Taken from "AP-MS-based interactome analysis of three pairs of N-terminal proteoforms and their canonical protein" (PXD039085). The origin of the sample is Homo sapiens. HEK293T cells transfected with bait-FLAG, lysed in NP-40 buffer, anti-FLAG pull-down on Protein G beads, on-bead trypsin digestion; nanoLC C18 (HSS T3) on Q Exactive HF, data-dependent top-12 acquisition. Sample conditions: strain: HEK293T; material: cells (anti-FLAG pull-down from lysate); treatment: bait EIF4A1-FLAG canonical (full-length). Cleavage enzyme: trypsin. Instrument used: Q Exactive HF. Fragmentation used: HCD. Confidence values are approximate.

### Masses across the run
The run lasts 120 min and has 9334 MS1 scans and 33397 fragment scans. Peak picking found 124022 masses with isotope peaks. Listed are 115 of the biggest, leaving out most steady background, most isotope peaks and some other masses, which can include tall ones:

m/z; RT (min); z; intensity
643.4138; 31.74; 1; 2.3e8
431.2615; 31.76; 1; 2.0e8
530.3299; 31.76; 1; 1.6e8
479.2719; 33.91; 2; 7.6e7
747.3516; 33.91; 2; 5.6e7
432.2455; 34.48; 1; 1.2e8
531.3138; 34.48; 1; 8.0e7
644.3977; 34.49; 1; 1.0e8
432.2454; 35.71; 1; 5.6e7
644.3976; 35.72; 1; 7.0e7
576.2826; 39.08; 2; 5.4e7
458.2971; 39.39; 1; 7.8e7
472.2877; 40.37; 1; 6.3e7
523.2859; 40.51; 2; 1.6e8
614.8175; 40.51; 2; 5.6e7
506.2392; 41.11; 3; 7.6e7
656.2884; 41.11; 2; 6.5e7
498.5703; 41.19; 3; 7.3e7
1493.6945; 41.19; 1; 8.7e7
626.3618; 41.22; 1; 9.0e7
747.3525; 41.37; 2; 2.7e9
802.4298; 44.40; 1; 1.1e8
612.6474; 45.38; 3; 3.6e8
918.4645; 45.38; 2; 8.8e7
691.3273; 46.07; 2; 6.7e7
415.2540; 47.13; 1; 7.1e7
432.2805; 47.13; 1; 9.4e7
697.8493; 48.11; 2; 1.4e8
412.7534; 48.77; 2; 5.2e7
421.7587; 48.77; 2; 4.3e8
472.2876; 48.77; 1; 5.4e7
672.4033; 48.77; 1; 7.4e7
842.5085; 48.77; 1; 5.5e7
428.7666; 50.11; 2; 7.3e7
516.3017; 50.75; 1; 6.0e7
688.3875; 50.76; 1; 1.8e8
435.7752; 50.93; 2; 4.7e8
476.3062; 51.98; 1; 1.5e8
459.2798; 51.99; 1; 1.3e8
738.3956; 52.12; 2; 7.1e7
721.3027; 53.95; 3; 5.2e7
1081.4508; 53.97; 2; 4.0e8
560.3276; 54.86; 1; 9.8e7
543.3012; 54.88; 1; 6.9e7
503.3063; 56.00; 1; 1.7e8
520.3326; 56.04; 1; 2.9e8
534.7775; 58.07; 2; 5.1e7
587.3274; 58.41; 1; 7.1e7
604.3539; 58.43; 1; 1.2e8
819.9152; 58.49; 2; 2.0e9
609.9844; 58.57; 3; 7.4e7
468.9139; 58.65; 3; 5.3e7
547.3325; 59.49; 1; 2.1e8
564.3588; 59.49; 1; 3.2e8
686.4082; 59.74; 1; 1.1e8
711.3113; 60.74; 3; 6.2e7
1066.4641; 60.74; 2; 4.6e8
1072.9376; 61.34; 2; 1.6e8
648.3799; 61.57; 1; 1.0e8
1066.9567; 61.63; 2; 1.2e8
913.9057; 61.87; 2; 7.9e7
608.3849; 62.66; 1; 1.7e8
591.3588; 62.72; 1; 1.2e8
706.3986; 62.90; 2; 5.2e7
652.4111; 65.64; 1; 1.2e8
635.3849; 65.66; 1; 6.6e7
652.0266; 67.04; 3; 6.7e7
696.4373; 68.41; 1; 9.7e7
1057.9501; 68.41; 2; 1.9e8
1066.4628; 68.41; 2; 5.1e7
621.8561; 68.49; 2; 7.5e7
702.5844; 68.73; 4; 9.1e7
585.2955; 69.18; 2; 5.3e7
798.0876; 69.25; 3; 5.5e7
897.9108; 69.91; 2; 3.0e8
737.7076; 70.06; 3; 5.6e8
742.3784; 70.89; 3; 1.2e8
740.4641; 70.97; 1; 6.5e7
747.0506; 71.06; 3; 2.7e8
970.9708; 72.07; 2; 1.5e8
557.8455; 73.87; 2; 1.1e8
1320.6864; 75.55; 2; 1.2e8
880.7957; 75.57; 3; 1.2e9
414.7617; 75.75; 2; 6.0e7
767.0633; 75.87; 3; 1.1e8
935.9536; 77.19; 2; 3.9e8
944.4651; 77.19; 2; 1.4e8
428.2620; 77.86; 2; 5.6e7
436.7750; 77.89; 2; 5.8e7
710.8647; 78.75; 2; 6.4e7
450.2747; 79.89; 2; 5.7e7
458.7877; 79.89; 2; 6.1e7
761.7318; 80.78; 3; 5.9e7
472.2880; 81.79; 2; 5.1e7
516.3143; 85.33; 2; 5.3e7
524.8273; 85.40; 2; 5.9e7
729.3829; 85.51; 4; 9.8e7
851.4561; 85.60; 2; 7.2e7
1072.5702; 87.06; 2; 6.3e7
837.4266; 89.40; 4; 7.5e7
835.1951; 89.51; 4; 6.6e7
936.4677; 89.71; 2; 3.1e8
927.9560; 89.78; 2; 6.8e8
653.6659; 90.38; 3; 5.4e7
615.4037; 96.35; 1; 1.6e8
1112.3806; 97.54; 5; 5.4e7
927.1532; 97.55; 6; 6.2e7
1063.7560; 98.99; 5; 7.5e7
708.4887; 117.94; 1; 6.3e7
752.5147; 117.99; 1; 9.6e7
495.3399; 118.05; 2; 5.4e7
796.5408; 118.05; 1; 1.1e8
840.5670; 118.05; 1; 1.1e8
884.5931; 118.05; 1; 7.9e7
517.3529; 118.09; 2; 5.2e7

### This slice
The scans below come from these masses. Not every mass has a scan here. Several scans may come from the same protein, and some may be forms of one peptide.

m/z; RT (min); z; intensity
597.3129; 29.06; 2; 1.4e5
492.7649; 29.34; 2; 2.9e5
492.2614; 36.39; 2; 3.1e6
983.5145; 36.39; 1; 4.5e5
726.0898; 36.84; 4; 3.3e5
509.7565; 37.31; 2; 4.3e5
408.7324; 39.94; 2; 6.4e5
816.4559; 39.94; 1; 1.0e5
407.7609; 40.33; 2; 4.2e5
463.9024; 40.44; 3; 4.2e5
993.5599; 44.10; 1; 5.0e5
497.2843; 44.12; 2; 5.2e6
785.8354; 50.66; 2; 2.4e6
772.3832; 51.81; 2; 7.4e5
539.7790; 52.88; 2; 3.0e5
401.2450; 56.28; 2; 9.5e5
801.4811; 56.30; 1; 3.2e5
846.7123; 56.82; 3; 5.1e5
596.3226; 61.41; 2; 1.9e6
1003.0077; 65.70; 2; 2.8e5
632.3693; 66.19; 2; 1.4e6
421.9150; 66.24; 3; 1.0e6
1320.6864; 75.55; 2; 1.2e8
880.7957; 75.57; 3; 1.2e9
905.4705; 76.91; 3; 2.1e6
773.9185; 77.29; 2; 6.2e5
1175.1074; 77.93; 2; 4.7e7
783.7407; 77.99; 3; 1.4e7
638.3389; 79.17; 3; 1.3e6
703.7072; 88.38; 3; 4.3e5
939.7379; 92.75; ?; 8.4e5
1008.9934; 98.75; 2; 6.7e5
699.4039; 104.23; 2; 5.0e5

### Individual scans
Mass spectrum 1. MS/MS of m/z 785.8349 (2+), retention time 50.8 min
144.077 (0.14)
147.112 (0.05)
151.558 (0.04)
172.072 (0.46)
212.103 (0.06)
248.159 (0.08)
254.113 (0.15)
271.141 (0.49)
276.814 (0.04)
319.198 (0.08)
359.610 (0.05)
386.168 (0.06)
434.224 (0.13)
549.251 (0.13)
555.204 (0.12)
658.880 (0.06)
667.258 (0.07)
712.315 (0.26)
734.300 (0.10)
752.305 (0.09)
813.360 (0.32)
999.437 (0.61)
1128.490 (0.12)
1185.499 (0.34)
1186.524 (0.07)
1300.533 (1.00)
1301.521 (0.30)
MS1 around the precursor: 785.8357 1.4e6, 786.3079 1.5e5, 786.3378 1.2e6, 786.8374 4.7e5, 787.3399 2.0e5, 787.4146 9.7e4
Fragment matches: 147.112 -> y1+, 248.159 -> y2+, 319.198 -> y3+, 434.224 -> y4+, 549.251 -> y5+, 712.315 -> y6+, 813.360 -> y7+, 999.437 -> y8+, 1128.490 -> y9+, 1185.499 -> y10+, 1300.533 -> y11+, 172.072 -> b2+, 271.141 -> b3+, 386.168 -> b4+, 254.113 -> b3-NH3+, 555.204 -> b6-NH3+, 144.077 -> a2+
ID: NGVDGEWTYDDATK
Match probability: 0.99
From: Immunoglobulin G-binding protein G (spg, P06654, Streptococcus sp.), a common contaminant

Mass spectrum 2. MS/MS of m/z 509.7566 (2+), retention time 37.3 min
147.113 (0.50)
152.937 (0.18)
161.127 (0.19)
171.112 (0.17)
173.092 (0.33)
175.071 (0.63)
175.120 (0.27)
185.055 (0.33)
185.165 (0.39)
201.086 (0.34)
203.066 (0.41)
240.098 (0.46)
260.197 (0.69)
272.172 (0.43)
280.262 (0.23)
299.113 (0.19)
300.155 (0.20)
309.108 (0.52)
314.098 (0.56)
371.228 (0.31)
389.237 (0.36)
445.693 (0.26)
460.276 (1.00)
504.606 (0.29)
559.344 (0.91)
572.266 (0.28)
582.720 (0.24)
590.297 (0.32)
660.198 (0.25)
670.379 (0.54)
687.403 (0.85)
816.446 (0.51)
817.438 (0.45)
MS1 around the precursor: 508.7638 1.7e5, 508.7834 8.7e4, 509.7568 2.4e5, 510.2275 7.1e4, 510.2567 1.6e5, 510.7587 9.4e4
Fragment matches: 147.113 -> y1+, 260.197 -> y2+, 389.237 -> y3+, 460.276 -> y4+, 559.344 -> y5+, 687.403 -> y6+, 816.446 -> y7+, 203.066 -> b2+, 371.228 -> y3-H2O+, 670.379 -> y6-NH3+, 185.055 -> b2-H2O+, 314.098 -> b3-H2O+, 175.071 -> a2+, 171.112 -> internal VA, 173.092 -> internal AE-CO, 201.086 -> internal AE, 300.155 -> internal VAE
ID: DSEQVAELK
Match probability: 0.99
From: General vesicular transport factor p115 (USO1, O60763)

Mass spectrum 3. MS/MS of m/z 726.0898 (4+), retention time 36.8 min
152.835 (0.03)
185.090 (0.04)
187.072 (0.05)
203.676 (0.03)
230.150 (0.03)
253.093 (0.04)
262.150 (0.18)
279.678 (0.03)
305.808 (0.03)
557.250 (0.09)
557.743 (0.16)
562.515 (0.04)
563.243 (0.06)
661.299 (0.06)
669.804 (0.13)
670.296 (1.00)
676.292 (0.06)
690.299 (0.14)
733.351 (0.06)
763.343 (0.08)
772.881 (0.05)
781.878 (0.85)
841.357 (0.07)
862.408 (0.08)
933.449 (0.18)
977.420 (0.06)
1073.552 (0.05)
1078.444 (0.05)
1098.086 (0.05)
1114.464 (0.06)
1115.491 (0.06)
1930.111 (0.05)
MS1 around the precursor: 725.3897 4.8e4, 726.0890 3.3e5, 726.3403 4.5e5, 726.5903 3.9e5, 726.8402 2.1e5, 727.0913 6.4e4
Fragment matches: 781.878 -> y15++, 557.250 -> b9++, 670.296 -> b11++, 772.881 -> y15-H2O++, 661.299 -> b11-H2O++, 253.093 -> internal DH
ID: FEDHEVGWLPETQPQGSMNLDSGSLK
Match probability: 0.35
From: Protein Shroom1 (SHROOM1, Q2M3G4), if the peptide is right

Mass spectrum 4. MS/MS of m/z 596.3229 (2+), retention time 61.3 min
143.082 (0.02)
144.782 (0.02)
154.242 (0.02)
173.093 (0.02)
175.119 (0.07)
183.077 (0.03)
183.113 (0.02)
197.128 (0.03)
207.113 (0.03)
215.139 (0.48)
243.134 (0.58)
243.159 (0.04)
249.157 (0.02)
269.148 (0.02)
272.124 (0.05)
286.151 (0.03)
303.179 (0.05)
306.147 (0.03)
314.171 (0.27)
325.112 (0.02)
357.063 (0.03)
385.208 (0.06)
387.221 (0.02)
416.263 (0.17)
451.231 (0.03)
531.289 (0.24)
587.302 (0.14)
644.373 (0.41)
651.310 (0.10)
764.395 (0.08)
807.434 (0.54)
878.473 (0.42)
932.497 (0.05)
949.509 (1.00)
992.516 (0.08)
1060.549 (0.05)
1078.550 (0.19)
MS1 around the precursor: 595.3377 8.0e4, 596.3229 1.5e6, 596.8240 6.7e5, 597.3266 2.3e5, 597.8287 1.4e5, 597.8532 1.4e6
Fragment matches: 175.119 -> y1+, 303.179 -> y2+, 416.263 -> y3+, 531.289 -> y4+, 644.373 -> y5+, 807.434 -> y6+, 878.473 -> y7+, 949.509 -> y8+, 1078.550 -> y9+, 243.134 -> b2+, 314.171 -> b3+, 385.208 -> b4+, 286.151 -> y2-NH3+, 1060.549 -> y9-H2O+, 215.139 -> a2+, 143.082 -> internal AA, 272.124 -> internal EAA, 306.147 -> internal AAY
ID: LEAAYLDLQR
Match probability: 0.99
From: Tubulin-specific chaperone A (TBCA, O75347)

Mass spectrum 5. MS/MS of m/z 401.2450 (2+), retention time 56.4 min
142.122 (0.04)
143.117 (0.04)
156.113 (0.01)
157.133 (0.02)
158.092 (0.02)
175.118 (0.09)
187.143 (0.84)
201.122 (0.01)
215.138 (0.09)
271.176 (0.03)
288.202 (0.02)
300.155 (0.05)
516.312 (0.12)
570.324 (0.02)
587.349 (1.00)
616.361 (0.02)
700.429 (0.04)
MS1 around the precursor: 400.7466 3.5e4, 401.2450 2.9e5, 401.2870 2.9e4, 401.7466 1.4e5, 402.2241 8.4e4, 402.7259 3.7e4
Fragment matches: 175.118 -> y1+, 288.202 -> y2+, 516.312 -> y4+, 587.349 -> y5+, 700.429 -> y6+, 215.138 -> b2+, 158.092 -> y1-NH3+, 271.176 -> y2-NH3+, 570.324 -> y5-NH3+, 187.143 -> a2+, 300.155 -> internal IAD
ID: TIADIIR
Match probability: 0.99
From: T-complex protein 1 subunit gamma (CCT3, P49368) (or a close relative)

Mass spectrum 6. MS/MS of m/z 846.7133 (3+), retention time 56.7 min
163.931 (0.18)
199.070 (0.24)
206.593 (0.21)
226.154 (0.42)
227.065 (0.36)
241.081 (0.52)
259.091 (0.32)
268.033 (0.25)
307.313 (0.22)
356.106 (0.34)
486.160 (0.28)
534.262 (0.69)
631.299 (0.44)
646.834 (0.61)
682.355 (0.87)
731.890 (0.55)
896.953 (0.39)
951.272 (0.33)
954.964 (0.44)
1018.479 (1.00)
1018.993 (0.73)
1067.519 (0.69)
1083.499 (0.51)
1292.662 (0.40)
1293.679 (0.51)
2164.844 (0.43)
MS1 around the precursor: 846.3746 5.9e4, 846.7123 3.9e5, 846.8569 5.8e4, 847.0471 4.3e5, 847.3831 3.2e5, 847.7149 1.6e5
Fragment matches: 1067.519 -> y9+, 534.262 -> y9++, 1292.662 -> y11+, 646.834 -> y11++, 682.355 -> y12++, 731.890 -> y13++, 1018.479 -> y18++, 227.065 -> b2-H2O+, 356.106 -> b3-H2O+, 226.154 -> internal PK, 241.081 -> internal EE-H2O, 259.091 -> internal EE
ID: EDEEEDDDVVAPKPPIEPEEEK
Match probability: 0.90
From: Cytoplasmic dynein 1 intermediate chain 2 (DYNC1I2, Q13409)

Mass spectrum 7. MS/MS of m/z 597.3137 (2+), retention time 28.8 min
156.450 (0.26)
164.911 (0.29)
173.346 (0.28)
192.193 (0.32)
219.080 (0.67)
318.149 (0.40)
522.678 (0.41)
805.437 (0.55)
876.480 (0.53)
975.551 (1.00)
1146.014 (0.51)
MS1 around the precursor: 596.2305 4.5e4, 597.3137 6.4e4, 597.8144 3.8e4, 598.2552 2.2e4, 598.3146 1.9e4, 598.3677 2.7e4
Fragment matches: 805.437 -> y8+, 876.480 -> y9+, 975.551 -> y10+, 219.080 -> b2+, 318.149 -> b3+
ID: AM(+15.99)VASGSELGKK
Match probability: 0.90
From: Adenylate kinase 2, mitochondrial (AK2, P54819)

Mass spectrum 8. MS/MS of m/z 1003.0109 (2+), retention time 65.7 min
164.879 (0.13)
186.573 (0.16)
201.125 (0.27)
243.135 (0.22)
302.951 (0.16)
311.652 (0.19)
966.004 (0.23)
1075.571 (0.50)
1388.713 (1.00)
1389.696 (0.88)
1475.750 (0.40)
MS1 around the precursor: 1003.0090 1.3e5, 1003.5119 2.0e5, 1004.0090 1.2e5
Fragment matches: 1075.571 -> y9+, 1388.713 -> y12+, 1475.750 -> y13+, 201.125 -> b2+, 243.135 -> internal IE
ID: TVIESSPESPVTITEPYR
Match probability: 0.60
From: Gem-associated protein 5 (GEMIN5, Q8TEQ6), if the peptide is right

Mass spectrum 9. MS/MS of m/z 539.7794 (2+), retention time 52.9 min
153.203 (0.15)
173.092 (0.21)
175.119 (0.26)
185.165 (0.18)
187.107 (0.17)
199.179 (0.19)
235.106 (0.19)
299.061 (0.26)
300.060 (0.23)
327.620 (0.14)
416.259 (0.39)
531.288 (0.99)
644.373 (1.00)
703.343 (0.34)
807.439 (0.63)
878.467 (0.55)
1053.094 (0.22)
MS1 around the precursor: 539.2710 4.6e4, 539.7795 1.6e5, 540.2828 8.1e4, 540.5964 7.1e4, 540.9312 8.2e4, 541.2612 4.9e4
Compared with scan 4, the neutral mass is about 113.09 Da lighter. Shared peaks include that scan's y1+, y3+, y4+, y5+, y6+ and y7+.
Fragment matches: 175.119 -> y1+, 416.259 -> y3+, 531.288 -> y4+, 644.373 -> y5+, 807.439 -> y6+, 878.467 -> y7+, 173.092 -> a2+, 235.106 -> internal AY
ID: EAAYLDLQR
Match probability: 0.99
From: Tubulin-specific chaperone A (TBCA, O75347)

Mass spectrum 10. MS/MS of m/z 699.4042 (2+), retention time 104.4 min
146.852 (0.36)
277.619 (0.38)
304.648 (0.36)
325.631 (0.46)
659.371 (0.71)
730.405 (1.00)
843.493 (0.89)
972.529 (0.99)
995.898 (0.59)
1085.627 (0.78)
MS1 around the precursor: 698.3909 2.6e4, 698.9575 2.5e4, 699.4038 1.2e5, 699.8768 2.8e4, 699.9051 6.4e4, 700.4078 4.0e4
Fragment matches: 659.371 -> y5+, 730.405 -> y6+, 843.493 -> y7+, 972.529 -> y8+, 1085.627 -> y9+
ID: AGALLELAEELLR
Match probability: 0.90
From: T-complex protein 1 subunit theta (CCT8, P50990)

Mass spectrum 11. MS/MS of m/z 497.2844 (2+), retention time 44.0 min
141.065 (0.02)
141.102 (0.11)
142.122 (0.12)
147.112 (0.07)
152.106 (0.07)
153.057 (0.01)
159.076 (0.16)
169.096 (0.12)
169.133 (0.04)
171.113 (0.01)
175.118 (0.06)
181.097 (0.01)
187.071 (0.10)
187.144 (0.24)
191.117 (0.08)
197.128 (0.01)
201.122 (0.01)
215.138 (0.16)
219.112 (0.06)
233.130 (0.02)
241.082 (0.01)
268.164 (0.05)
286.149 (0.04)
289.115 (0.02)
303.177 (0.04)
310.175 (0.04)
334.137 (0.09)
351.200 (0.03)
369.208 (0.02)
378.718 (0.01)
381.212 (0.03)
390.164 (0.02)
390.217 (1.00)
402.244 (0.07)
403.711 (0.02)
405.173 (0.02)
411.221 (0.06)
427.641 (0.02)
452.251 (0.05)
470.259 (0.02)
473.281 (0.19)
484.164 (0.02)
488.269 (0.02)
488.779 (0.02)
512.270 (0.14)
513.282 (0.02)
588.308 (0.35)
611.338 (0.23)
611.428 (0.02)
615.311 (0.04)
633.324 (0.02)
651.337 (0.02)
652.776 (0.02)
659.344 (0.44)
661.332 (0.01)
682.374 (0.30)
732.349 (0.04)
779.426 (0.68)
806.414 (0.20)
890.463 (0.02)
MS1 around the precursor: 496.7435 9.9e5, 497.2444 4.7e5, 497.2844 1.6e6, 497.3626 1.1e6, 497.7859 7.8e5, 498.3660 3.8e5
Fragment matches: 147.112 -> y1+, 310.175 -> y2+, 411.221 -> y3+, 512.270 -> y4+, 611.338 -> y5+, 682.374 -> y6+, 779.426 -> y7+, 390.217 -> y7++, 215.138 -> b2+, 381.212 -> y7-H2O++, 197.128 -> b2-H2O+, 187.144 -> a2+, 141.102 -> internal PA-CO, 169.096 -> internal PA, 171.113 -> internal AV, 201.122 -> internal VT, 268.164 -> internal PAV, 470.259 -> internal PAVTT, 633.324 -> internal PAVTTY
ID: LTPAVTTYK
Match probability: 0.99
From: Immunoglobulin G-binding protein G (spg, P06654, Streptococcus sp.), a common contaminant

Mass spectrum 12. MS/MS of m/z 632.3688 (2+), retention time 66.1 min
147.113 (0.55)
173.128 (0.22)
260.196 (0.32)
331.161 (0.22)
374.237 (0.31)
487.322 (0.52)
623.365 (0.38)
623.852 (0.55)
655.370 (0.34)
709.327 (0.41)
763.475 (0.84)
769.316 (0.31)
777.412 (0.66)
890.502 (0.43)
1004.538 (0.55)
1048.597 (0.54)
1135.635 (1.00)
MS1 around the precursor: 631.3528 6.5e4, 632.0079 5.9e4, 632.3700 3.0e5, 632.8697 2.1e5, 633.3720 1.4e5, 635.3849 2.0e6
Fragment matches: 147.113 -> y1+, 260.196 -> y2+, 374.237 -> y3+, 487.322 -> y4+, 763.475 -> y6+, 1048.597 -> y9+, 1135.635 -> y10+, 331.161 -> b3+, 777.412 -> b7+, 890.502 -> b8+, 1004.538 -> b9+, 623.365 -> parent-H2O++, 623.852 -> parent-NH3++
ID: KSDGIYIINLK
Match probability: 0.99
From: Small ribosomal subunit protein uS2 (RPSA, P08865) (or a close relative)

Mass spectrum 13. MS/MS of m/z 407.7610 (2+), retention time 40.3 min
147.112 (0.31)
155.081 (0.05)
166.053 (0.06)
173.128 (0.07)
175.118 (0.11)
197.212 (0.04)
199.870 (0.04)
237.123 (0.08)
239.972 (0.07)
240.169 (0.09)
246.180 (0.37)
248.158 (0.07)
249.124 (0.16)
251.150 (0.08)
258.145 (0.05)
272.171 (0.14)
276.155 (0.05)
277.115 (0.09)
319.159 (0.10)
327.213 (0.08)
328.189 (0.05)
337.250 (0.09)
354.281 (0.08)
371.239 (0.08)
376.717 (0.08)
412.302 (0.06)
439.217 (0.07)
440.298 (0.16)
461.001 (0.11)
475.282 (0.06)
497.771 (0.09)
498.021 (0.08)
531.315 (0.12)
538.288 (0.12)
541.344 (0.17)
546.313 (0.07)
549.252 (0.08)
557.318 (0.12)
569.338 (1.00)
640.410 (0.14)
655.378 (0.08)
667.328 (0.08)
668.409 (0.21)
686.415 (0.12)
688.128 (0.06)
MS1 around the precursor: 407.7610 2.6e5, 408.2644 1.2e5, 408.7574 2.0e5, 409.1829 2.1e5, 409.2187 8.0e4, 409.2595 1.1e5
Fragment matches: 147.112 -> y1+, 246.180 -> y2+, 327.213 -> b3+, 440.298 -> b4+, 569.338 -> b5+, 668.409 -> b6+, 412.302 -> a4+, 541.344 -> a5+, 640.410 -> a6+
ID: VRALEVK
Match probability: 0.65
Alternatives: RLGELVK (0.05)
Another sequence also explains some of the peaks.
From: Isoform 2 of Arrestin domain-containing protein 2 (ARRDC2, Q8TBH0-2), if the peptide is right

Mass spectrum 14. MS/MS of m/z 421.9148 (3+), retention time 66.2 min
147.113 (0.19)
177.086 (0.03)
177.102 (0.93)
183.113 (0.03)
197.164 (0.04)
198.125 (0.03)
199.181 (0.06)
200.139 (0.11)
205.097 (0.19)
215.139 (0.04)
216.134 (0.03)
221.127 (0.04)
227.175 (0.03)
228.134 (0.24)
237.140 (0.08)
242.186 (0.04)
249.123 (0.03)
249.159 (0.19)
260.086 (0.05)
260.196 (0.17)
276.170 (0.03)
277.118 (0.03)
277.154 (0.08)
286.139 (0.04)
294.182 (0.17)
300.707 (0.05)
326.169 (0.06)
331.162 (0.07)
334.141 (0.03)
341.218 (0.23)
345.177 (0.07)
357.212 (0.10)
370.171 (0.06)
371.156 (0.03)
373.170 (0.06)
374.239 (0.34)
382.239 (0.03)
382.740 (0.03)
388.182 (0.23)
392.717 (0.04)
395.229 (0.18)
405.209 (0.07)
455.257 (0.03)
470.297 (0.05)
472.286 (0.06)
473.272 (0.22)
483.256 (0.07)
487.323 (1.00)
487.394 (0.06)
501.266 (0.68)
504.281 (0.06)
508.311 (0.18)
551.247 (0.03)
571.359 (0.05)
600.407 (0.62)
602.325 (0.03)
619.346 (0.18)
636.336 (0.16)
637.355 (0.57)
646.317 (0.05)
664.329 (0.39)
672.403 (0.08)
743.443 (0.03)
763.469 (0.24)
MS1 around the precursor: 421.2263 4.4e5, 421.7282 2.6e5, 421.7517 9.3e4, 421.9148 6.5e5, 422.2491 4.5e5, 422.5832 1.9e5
Same neutral mass as scan 12, at another charge and at about the same time. The peaks in common include that scan's b3+, y1+, y2+, y3+, y4+ and y6+.
Fragment matches: 147.113 -> y1+, 260.196 -> y2+, 374.239 -> y3+, 487.323 -> y4+, 600.407 -> y5+, 300.707 -> y5++, 763.469 -> y6+, 382.239 -> y6++, 216.134 -> b2+, 331.162 -> b3+, 388.182 -> b4+, 501.266 -> b5+, 664.329 -> b6+, 242.186 -> y2-H2O+, 357.212 -> y3-NH3+, 470.297 -> y4-NH3+, 198.125 -> b2-H2O+, 370.171 -> b4-H2O+, 371.156 -> b4-NH3+, 483.256 -> b5-H2O+, 646.317 -> b6-H2O+, 473.272 -> a5+, 636.336 -> a6+, 199.181 -> internal II-CO, 200.139 -> internal IN-CO, 227.175 -> internal II, 228.134 -> internal IN, 249.159 -> internal IY-CO, 260.086 -> internal SDG, 277.154 -> internal IY, 286.139 -> internal DGI, 341.218 -> internal IIN, 373.170 -> internal SDGI, 504.281 -> internal YIIN
ID: KSDGIYIINLK
Match probability: 0.99
From: Small ribosomal subunit protein uS2 (RPSA, P08865) (or a close relative)

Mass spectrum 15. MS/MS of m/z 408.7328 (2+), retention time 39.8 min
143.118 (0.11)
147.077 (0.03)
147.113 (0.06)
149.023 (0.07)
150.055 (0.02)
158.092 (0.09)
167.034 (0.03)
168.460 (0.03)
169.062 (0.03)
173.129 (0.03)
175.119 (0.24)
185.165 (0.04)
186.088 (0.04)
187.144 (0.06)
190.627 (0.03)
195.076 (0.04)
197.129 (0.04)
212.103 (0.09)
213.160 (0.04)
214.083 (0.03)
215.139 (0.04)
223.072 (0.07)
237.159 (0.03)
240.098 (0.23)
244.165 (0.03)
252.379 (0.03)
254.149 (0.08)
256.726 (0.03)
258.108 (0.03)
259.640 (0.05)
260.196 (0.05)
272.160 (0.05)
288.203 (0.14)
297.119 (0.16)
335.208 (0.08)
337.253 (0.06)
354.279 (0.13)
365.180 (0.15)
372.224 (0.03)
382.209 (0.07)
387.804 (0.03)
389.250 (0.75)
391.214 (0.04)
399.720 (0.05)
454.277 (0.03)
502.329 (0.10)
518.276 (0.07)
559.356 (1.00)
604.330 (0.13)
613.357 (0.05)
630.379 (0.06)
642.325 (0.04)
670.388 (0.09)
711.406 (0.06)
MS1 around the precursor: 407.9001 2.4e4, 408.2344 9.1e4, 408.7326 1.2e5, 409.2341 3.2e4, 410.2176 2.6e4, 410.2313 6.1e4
Fragment matches: 175.119 -> y1+, 288.203 -> y2+, 389.250 -> y3+, 502.329 -> y4+, 559.356 -> y5+, 258.108 -> b2+, 158.092 -> y1-NH3+, 372.224 -> y3-NH3+, 670.388 -> y6-NH3+, 335.208 -> y6-H2O++, 240.098 -> b2-H2O+, 297.119 -> b3-H2O+, 186.088 -> internal QG, 187.144 -> internal IT-CO, 197.129 -> internal IT-H2O, 215.139 -> internal IT, 254.149 -> internal GIT-H2O, 272.160 -> internal GIT
ID: EQGITLR
Match probability: 0.99
From: Mitotic spindle assembly checkpoint protein MAD2A (MAD2L1, Q13257)

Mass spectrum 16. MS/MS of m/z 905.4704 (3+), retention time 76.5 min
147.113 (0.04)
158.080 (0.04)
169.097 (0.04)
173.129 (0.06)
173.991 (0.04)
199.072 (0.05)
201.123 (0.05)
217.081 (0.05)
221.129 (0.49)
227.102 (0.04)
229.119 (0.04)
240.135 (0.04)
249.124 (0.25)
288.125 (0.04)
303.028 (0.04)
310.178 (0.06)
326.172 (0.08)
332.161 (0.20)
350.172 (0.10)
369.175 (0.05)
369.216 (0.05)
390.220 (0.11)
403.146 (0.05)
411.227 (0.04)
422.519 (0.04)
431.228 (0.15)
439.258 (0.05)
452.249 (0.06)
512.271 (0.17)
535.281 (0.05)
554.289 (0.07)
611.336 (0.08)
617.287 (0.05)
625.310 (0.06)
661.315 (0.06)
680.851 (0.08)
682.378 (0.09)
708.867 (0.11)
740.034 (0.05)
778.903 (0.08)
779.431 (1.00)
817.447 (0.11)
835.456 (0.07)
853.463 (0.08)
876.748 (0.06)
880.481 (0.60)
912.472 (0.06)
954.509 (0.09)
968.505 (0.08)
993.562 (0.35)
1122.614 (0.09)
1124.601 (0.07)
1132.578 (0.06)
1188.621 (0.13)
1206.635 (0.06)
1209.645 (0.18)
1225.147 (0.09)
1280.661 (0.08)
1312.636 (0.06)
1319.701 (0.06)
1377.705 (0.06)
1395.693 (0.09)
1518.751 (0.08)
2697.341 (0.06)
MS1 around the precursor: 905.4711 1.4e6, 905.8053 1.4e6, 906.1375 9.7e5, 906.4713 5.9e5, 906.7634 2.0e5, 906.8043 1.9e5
Fragment matches: -
ID: no peptide assigned

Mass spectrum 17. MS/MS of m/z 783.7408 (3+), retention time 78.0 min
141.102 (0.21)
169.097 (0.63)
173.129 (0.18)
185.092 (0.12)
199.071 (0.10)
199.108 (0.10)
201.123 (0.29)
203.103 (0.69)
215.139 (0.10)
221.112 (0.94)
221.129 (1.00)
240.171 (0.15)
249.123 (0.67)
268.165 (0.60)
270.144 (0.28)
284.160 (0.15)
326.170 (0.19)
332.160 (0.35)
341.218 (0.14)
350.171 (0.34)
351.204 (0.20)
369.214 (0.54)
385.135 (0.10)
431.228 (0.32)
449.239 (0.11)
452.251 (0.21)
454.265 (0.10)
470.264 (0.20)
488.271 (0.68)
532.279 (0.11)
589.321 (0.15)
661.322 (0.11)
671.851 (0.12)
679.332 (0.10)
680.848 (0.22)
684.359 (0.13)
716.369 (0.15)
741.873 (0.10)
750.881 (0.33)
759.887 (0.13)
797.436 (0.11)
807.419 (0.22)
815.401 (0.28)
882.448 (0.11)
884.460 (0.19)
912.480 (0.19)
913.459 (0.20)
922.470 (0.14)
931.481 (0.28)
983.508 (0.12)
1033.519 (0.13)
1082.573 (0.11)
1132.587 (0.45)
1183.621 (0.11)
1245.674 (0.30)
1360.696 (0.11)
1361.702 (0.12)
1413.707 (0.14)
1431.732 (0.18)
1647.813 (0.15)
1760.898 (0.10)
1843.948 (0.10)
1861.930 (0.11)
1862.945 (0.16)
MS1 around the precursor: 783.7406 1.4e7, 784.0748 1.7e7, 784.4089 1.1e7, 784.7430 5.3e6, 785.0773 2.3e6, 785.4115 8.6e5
Fragment matches: 221.112 -> y2+, 488.271 -> y5+, 589.321 -> y6+, 249.123 -> b2+, 350.171 -> b3+, 449.239 -> b4+, 679.332 -> b6+, 807.419 -> b7+, 1033.519 -> b9+, 1132.587 -> b10+, 1245.674 -> b11+, 1360.696 -> b12+, 680.848 -> b12++, 1431.732 -> b13+, 716.369 -> b13++, 759.887 -> b14++, 1647.813 -> b15+, 1760.898 -> b16+, 1861.930 -> b17+, 931.481 -> b17++, 203.103 -> y2-H2O+, 470.264 -> y5-H2O+, 332.160 -> b3-H2O+, 431.228 -> b4-H2O+, 532.279 -> b5-H2O+, 661.322 -> b6-H2O+, 671.851 -> b12-H2O++, 1413.707 -> b13-H2O+, 750.881 -> b14-H2O++, 815.401 -> b15-H2O++, 1843.948 -> b17-H2O+, 922.470 -> b17-H2O++, 221.129 -> a2+, 141.102 -> internal PA-CO, 169.097 -> internal PA, 173.129 -> internal TV-CO, 199.108 -> internal TP, 201.123 -> internal TV, 215.139 -> internal LT, 268.165 -> internal PAV, 270.144 -> internal TPA, 326.170 -> internal PEV, 369.214 -> internal TPAV, 454.265 -> internal KPEV, 1361.702 -> b12+ isotope, 1862.945 -> b17+ isotope
ID: TFTVTEKPEVIDASELTPAVTT
Match probability: 0.99
From: Immunoglobulin G-binding protein G (spg, P06654, Streptococcus sp.), a common contaminant

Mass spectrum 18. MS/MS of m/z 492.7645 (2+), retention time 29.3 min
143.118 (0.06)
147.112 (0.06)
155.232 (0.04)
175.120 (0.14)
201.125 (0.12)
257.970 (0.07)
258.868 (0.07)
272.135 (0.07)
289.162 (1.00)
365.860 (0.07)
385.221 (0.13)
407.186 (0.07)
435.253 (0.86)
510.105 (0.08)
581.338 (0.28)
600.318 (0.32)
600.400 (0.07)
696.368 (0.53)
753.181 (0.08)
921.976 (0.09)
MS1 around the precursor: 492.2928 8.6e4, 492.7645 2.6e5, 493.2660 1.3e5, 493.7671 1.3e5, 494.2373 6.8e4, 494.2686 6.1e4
Fragment matches: 175.120 -> y1+, 289.162 -> y2+, 600.318 -> y5+, 435.253 -> y7++, 385.221 -> b3+, 581.338 -> b5+, 696.368 -> b6+, 272.135 -> y2-NH3+, 201.125 -> a2+
ID: DLRPVDNR
Match probability: 0.99
From: Exosome RNA helicase MTR4 (MTREX, P42285)

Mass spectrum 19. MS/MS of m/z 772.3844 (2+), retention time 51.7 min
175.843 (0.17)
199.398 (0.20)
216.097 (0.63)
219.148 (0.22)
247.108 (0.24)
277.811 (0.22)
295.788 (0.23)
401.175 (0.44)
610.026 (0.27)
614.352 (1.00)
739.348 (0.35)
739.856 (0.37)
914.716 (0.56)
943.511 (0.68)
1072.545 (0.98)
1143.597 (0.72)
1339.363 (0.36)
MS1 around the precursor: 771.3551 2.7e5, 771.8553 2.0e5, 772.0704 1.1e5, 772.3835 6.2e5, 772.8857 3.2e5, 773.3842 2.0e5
Fragment matches: 614.352 -> y5+, 943.511 -> y8+, 1072.545 -> y9+, 1143.597 -> y10+, 216.097 -> b2+, 401.175 -> b4+
ID: NTNAAEESLPEIQK
Match probability: 0.90
From: Structural maintenance of chromosomes protein 4 (SMC4, Q9NTJ3)

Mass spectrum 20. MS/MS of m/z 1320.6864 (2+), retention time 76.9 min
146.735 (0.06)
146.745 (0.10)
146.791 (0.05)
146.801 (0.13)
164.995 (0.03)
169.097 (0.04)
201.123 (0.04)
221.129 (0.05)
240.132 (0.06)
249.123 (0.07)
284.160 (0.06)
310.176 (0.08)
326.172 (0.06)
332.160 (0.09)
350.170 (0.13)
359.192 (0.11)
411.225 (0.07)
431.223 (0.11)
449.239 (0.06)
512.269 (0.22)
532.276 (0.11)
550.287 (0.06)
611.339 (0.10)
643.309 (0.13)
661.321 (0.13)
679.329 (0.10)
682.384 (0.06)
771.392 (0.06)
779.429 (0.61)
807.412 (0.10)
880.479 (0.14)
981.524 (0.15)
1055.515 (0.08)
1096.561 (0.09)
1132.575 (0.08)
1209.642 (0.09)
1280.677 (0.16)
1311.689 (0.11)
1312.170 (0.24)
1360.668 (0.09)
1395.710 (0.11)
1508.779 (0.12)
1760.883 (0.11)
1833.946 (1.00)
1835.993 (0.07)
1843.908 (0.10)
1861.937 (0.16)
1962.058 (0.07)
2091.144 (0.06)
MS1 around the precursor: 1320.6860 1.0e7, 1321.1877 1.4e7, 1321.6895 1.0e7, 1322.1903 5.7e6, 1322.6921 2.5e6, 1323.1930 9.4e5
Compared with scan 17, this peptide measures about 291.16 Da heavier. Recurring here: scan 17's b2+, b3+, b4+, b6+, b7+, b10+, b16+ and b17+. Shifted by that mass: scan 17's y2+ to 512.269 (y4+ here), y5+ to 779.429 (y7+ here), y6+ to 880.479 (y8+ here).
Fragment matches: 310.176 -> y2+, 411.225 -> y3+, 512.269 -> y4+, 611.339 -> y5+, 682.384 -> y6+, 779.429 -> y7+, 880.479 -> y8+, 1209.642 -> y11+, 1280.677 -> y12+, 1395.710 -> y13+, 1508.779 -> y14+, 1833.946 -> y17+, 1962.058 -> y18+, 981.524 -> y18++, 1096.561 -> y20++, 249.123 -> b2+, 350.170 -> b3+, 449.239 -> b4+, 550.287 -> b5+, 679.329 -> b6+, 807.412 -> b7+, 1132.575 -> b10+, 1760.883 -> b16+, 1861.937 -> b17+, 332.160 -> b3-H2O+, 431.223 -> b4-H2O+, 532.276 -> b5-H2O+, 661.321 -> b6-H2O+, 1843.908 -> b17-H2O+, 221.129 -> a2+, 1311.689 -> parent-H2O++, 1312.170 -> parent-NH3++, 169.097 -> internal PA, 201.123 -> internal TV, 326.172 -> internal PEV, 359.192 -> internal TEK
ID: TFTVTEKPEVIDASELTPAVTTYK
Match probability: 0.99
From: Immunoglobulin G-binding protein G (spg, P06654, Streptococcus sp.), a common contaminant

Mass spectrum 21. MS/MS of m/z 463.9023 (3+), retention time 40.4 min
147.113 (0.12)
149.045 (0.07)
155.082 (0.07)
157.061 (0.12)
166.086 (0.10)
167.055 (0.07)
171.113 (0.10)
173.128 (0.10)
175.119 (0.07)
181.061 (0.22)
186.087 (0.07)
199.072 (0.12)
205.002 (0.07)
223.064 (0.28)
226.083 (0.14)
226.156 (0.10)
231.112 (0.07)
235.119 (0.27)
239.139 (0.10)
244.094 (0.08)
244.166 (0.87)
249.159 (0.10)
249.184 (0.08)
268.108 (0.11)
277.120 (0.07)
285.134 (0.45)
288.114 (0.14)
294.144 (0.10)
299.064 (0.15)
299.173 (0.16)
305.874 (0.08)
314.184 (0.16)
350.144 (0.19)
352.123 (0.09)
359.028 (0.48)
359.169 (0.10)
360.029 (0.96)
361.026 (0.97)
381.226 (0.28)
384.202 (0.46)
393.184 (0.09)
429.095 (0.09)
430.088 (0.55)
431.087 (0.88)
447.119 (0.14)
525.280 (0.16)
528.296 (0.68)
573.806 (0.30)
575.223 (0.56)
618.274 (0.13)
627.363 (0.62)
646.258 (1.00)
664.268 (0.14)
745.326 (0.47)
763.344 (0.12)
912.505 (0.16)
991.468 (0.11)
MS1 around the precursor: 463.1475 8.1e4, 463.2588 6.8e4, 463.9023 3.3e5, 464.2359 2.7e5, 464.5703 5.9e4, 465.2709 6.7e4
Fragment matches: 147.113 -> y1+, 244.166 -> y2+, 381.226 -> y3+, 528.296 -> y4+, 627.363 -> y5+, 314.184 -> y5++, 912.505 -> y8+, 525.280 -> y9++, 573.806 -> y10++, 244.094 -> b2+, 664.268 -> b6+, 763.344 -> b7+, 226.156 -> y2-H2O+, 226.083 -> b2-H2O+, 575.223 -> b5-H2O+, 288.114 -> b5-H2O++, 646.258 -> b6-H2O+, 745.326 -> b7-H2O+, 991.468 -> b9-H2O+, 171.113 -> internal AV, 235.119 -> internal PH, 285.134 -> internal FH, 350.144 -> internal PHD, 384.202 -> internal VFH
ID: ENPHDAVVFHPK
Match probability: 0.99
From: Porphobilinogen deaminase (HMBS, P08397)

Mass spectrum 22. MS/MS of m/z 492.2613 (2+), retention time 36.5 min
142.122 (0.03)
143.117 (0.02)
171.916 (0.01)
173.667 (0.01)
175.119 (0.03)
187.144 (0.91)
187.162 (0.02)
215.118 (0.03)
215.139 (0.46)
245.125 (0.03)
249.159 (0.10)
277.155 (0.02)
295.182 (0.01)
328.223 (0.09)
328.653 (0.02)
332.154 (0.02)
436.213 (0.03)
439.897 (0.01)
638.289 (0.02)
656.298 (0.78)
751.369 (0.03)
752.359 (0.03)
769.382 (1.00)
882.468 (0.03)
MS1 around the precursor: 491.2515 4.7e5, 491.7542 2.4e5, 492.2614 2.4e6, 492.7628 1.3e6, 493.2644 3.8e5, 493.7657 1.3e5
Fragment matches: 656.298 -> y5+, 328.653 -> y5++, 769.382 -> y6+, 882.468 -> y7+, 215.139 -> b2+, 328.223 -> b3+, 638.289 -> y5-H2O+, 751.369 -> y6-H2O+, 752.359 -> y6-NH3+, 187.144 -> a2+
ID: TIIDQHEK
Match probability: 0.90
From: Dynein regulatory complex subunit 2 (CCDC65, Q8IXS2)

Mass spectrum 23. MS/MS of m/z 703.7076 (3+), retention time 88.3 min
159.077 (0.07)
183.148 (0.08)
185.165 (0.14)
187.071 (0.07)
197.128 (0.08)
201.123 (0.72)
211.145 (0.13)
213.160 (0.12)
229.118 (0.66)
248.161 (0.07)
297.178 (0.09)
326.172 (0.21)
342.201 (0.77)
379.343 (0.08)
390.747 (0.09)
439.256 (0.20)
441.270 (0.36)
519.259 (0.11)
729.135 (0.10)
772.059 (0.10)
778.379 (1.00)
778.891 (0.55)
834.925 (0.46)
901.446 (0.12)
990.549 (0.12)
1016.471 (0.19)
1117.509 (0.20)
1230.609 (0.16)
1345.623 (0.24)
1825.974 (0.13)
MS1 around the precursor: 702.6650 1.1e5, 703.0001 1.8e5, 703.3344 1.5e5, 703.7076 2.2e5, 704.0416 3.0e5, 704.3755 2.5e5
Fragment matches: 248.161 -> y2+, 901.446 -> y9+, 1016.471 -> y10+, 1117.509 -> y11+, 1230.609 -> y12+, 1345.623 -> y13+, 778.379 -> y15++, 834.925 -> y16++, 229.118 -> b2+, 342.201 -> b3+, 441.270 -> b4+, 201.123 -> a2+, 159.077 -> internal TG, 183.148 -> internal LP-CO, 185.165 -> internal LV-CO, 211.145 -> internal LP, 213.160 -> internal LV, 326.172 -> internal PLD, 439.256 -> internal LPLD
ID: DILVLPLDLTDTGSHEAATK
Match probability: 0.99
From: Dehydrogenase/reductase SDR family member 7 (DHRS7, Q9Y394)

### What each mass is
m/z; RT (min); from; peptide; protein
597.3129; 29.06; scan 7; AM(+15.99)VASGSELGKK; AK2
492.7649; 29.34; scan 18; DLRPVDNR; MTREX
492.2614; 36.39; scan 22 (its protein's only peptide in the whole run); TIIDQHEK; CCDC65 (rests on one peptide)
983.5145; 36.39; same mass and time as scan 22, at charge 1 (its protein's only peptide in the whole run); TIIDQHEK; CCDC65 (rests on one peptide)
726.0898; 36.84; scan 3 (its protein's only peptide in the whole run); FEDHEVGWLPETQPQGSMNLDSGSLK (only a guess); SHROOM1, if the peptide is right (rests on one peptide)
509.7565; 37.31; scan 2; DSEQVAELK; USO1
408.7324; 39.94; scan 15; EQGITLR; MAD2L1
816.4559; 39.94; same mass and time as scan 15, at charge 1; EQGITLR; MAD2L1
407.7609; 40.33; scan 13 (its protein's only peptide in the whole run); VRALEVK (uncertain); ARRDC2, if the peptide is right (rests on one peptide)
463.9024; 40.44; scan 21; ENPHDAVVFHPK; HMBS
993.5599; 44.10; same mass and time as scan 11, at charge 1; LTPAVTTYK; spg of Streptococcus sp., a contaminant
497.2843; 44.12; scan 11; LTPAVTTYK; spg of Streptococcus sp., a contaminant
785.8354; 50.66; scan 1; NGVDGEWTYDDATK; spg of Streptococcus sp., a contaminant
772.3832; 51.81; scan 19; NTNAAEESLPEIQK; SMC4
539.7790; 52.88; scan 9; EAAYLDLQR; TBCA
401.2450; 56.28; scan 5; TIADIIR; CCT3 (or a close relative)
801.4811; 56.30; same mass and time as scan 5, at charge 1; TIADIIR; CCT3 (or a close relative)
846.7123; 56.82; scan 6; EDEEEDDDVVAPKPPIEPEEEK; DYNC1I2
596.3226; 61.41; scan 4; LEAAYLDLQR; TBCA
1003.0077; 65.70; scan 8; TVIESSPESPVTITEPYR (uncertain); GEMIN5, if the peptide is right
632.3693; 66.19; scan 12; KSDGIYIINLK; RPSA (or a close relative)
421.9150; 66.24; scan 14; KSDGIYIINLK; RPSA (or a close relative)
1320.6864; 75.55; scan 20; TFTVTEKPEVIDASELTPAVTTYK; spg of Streptococcus sp., a contaminant
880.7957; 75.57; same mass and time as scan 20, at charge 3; TFTVTEKPEVIDASELTPAVTTYK; spg of Streptococcus sp., a contaminant
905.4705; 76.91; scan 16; not assigned; -
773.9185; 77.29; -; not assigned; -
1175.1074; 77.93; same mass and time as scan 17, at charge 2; TFTVTEKPEVIDASELTPAVTT; spg of Streptococcus sp., a contaminant
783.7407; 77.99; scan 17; TFTVTEKPEVIDASELTPAVTT; spg of Streptococcus sp., a contaminant
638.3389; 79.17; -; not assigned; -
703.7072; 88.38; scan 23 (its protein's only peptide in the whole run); DILVLPLDLTDTGSHEAATK; DHRS7 (rests on one peptide)
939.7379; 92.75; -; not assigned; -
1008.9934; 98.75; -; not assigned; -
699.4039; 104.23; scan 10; AGALLELAEELLR; CCT8

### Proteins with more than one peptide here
- Scans 1, 11, 17 and 20: 4 peptides of Immunoglobulin G-binding protein G (spg, P06654, Streptococcus sp.), a common contaminant. These scans cover residues 263-300 of its 448 residues.
- Scans 4 and 9: 2 peptides of Tubulin-specific chaperone A (TBCA, O75347). These scans cover residues 71-80 of its 108 residues.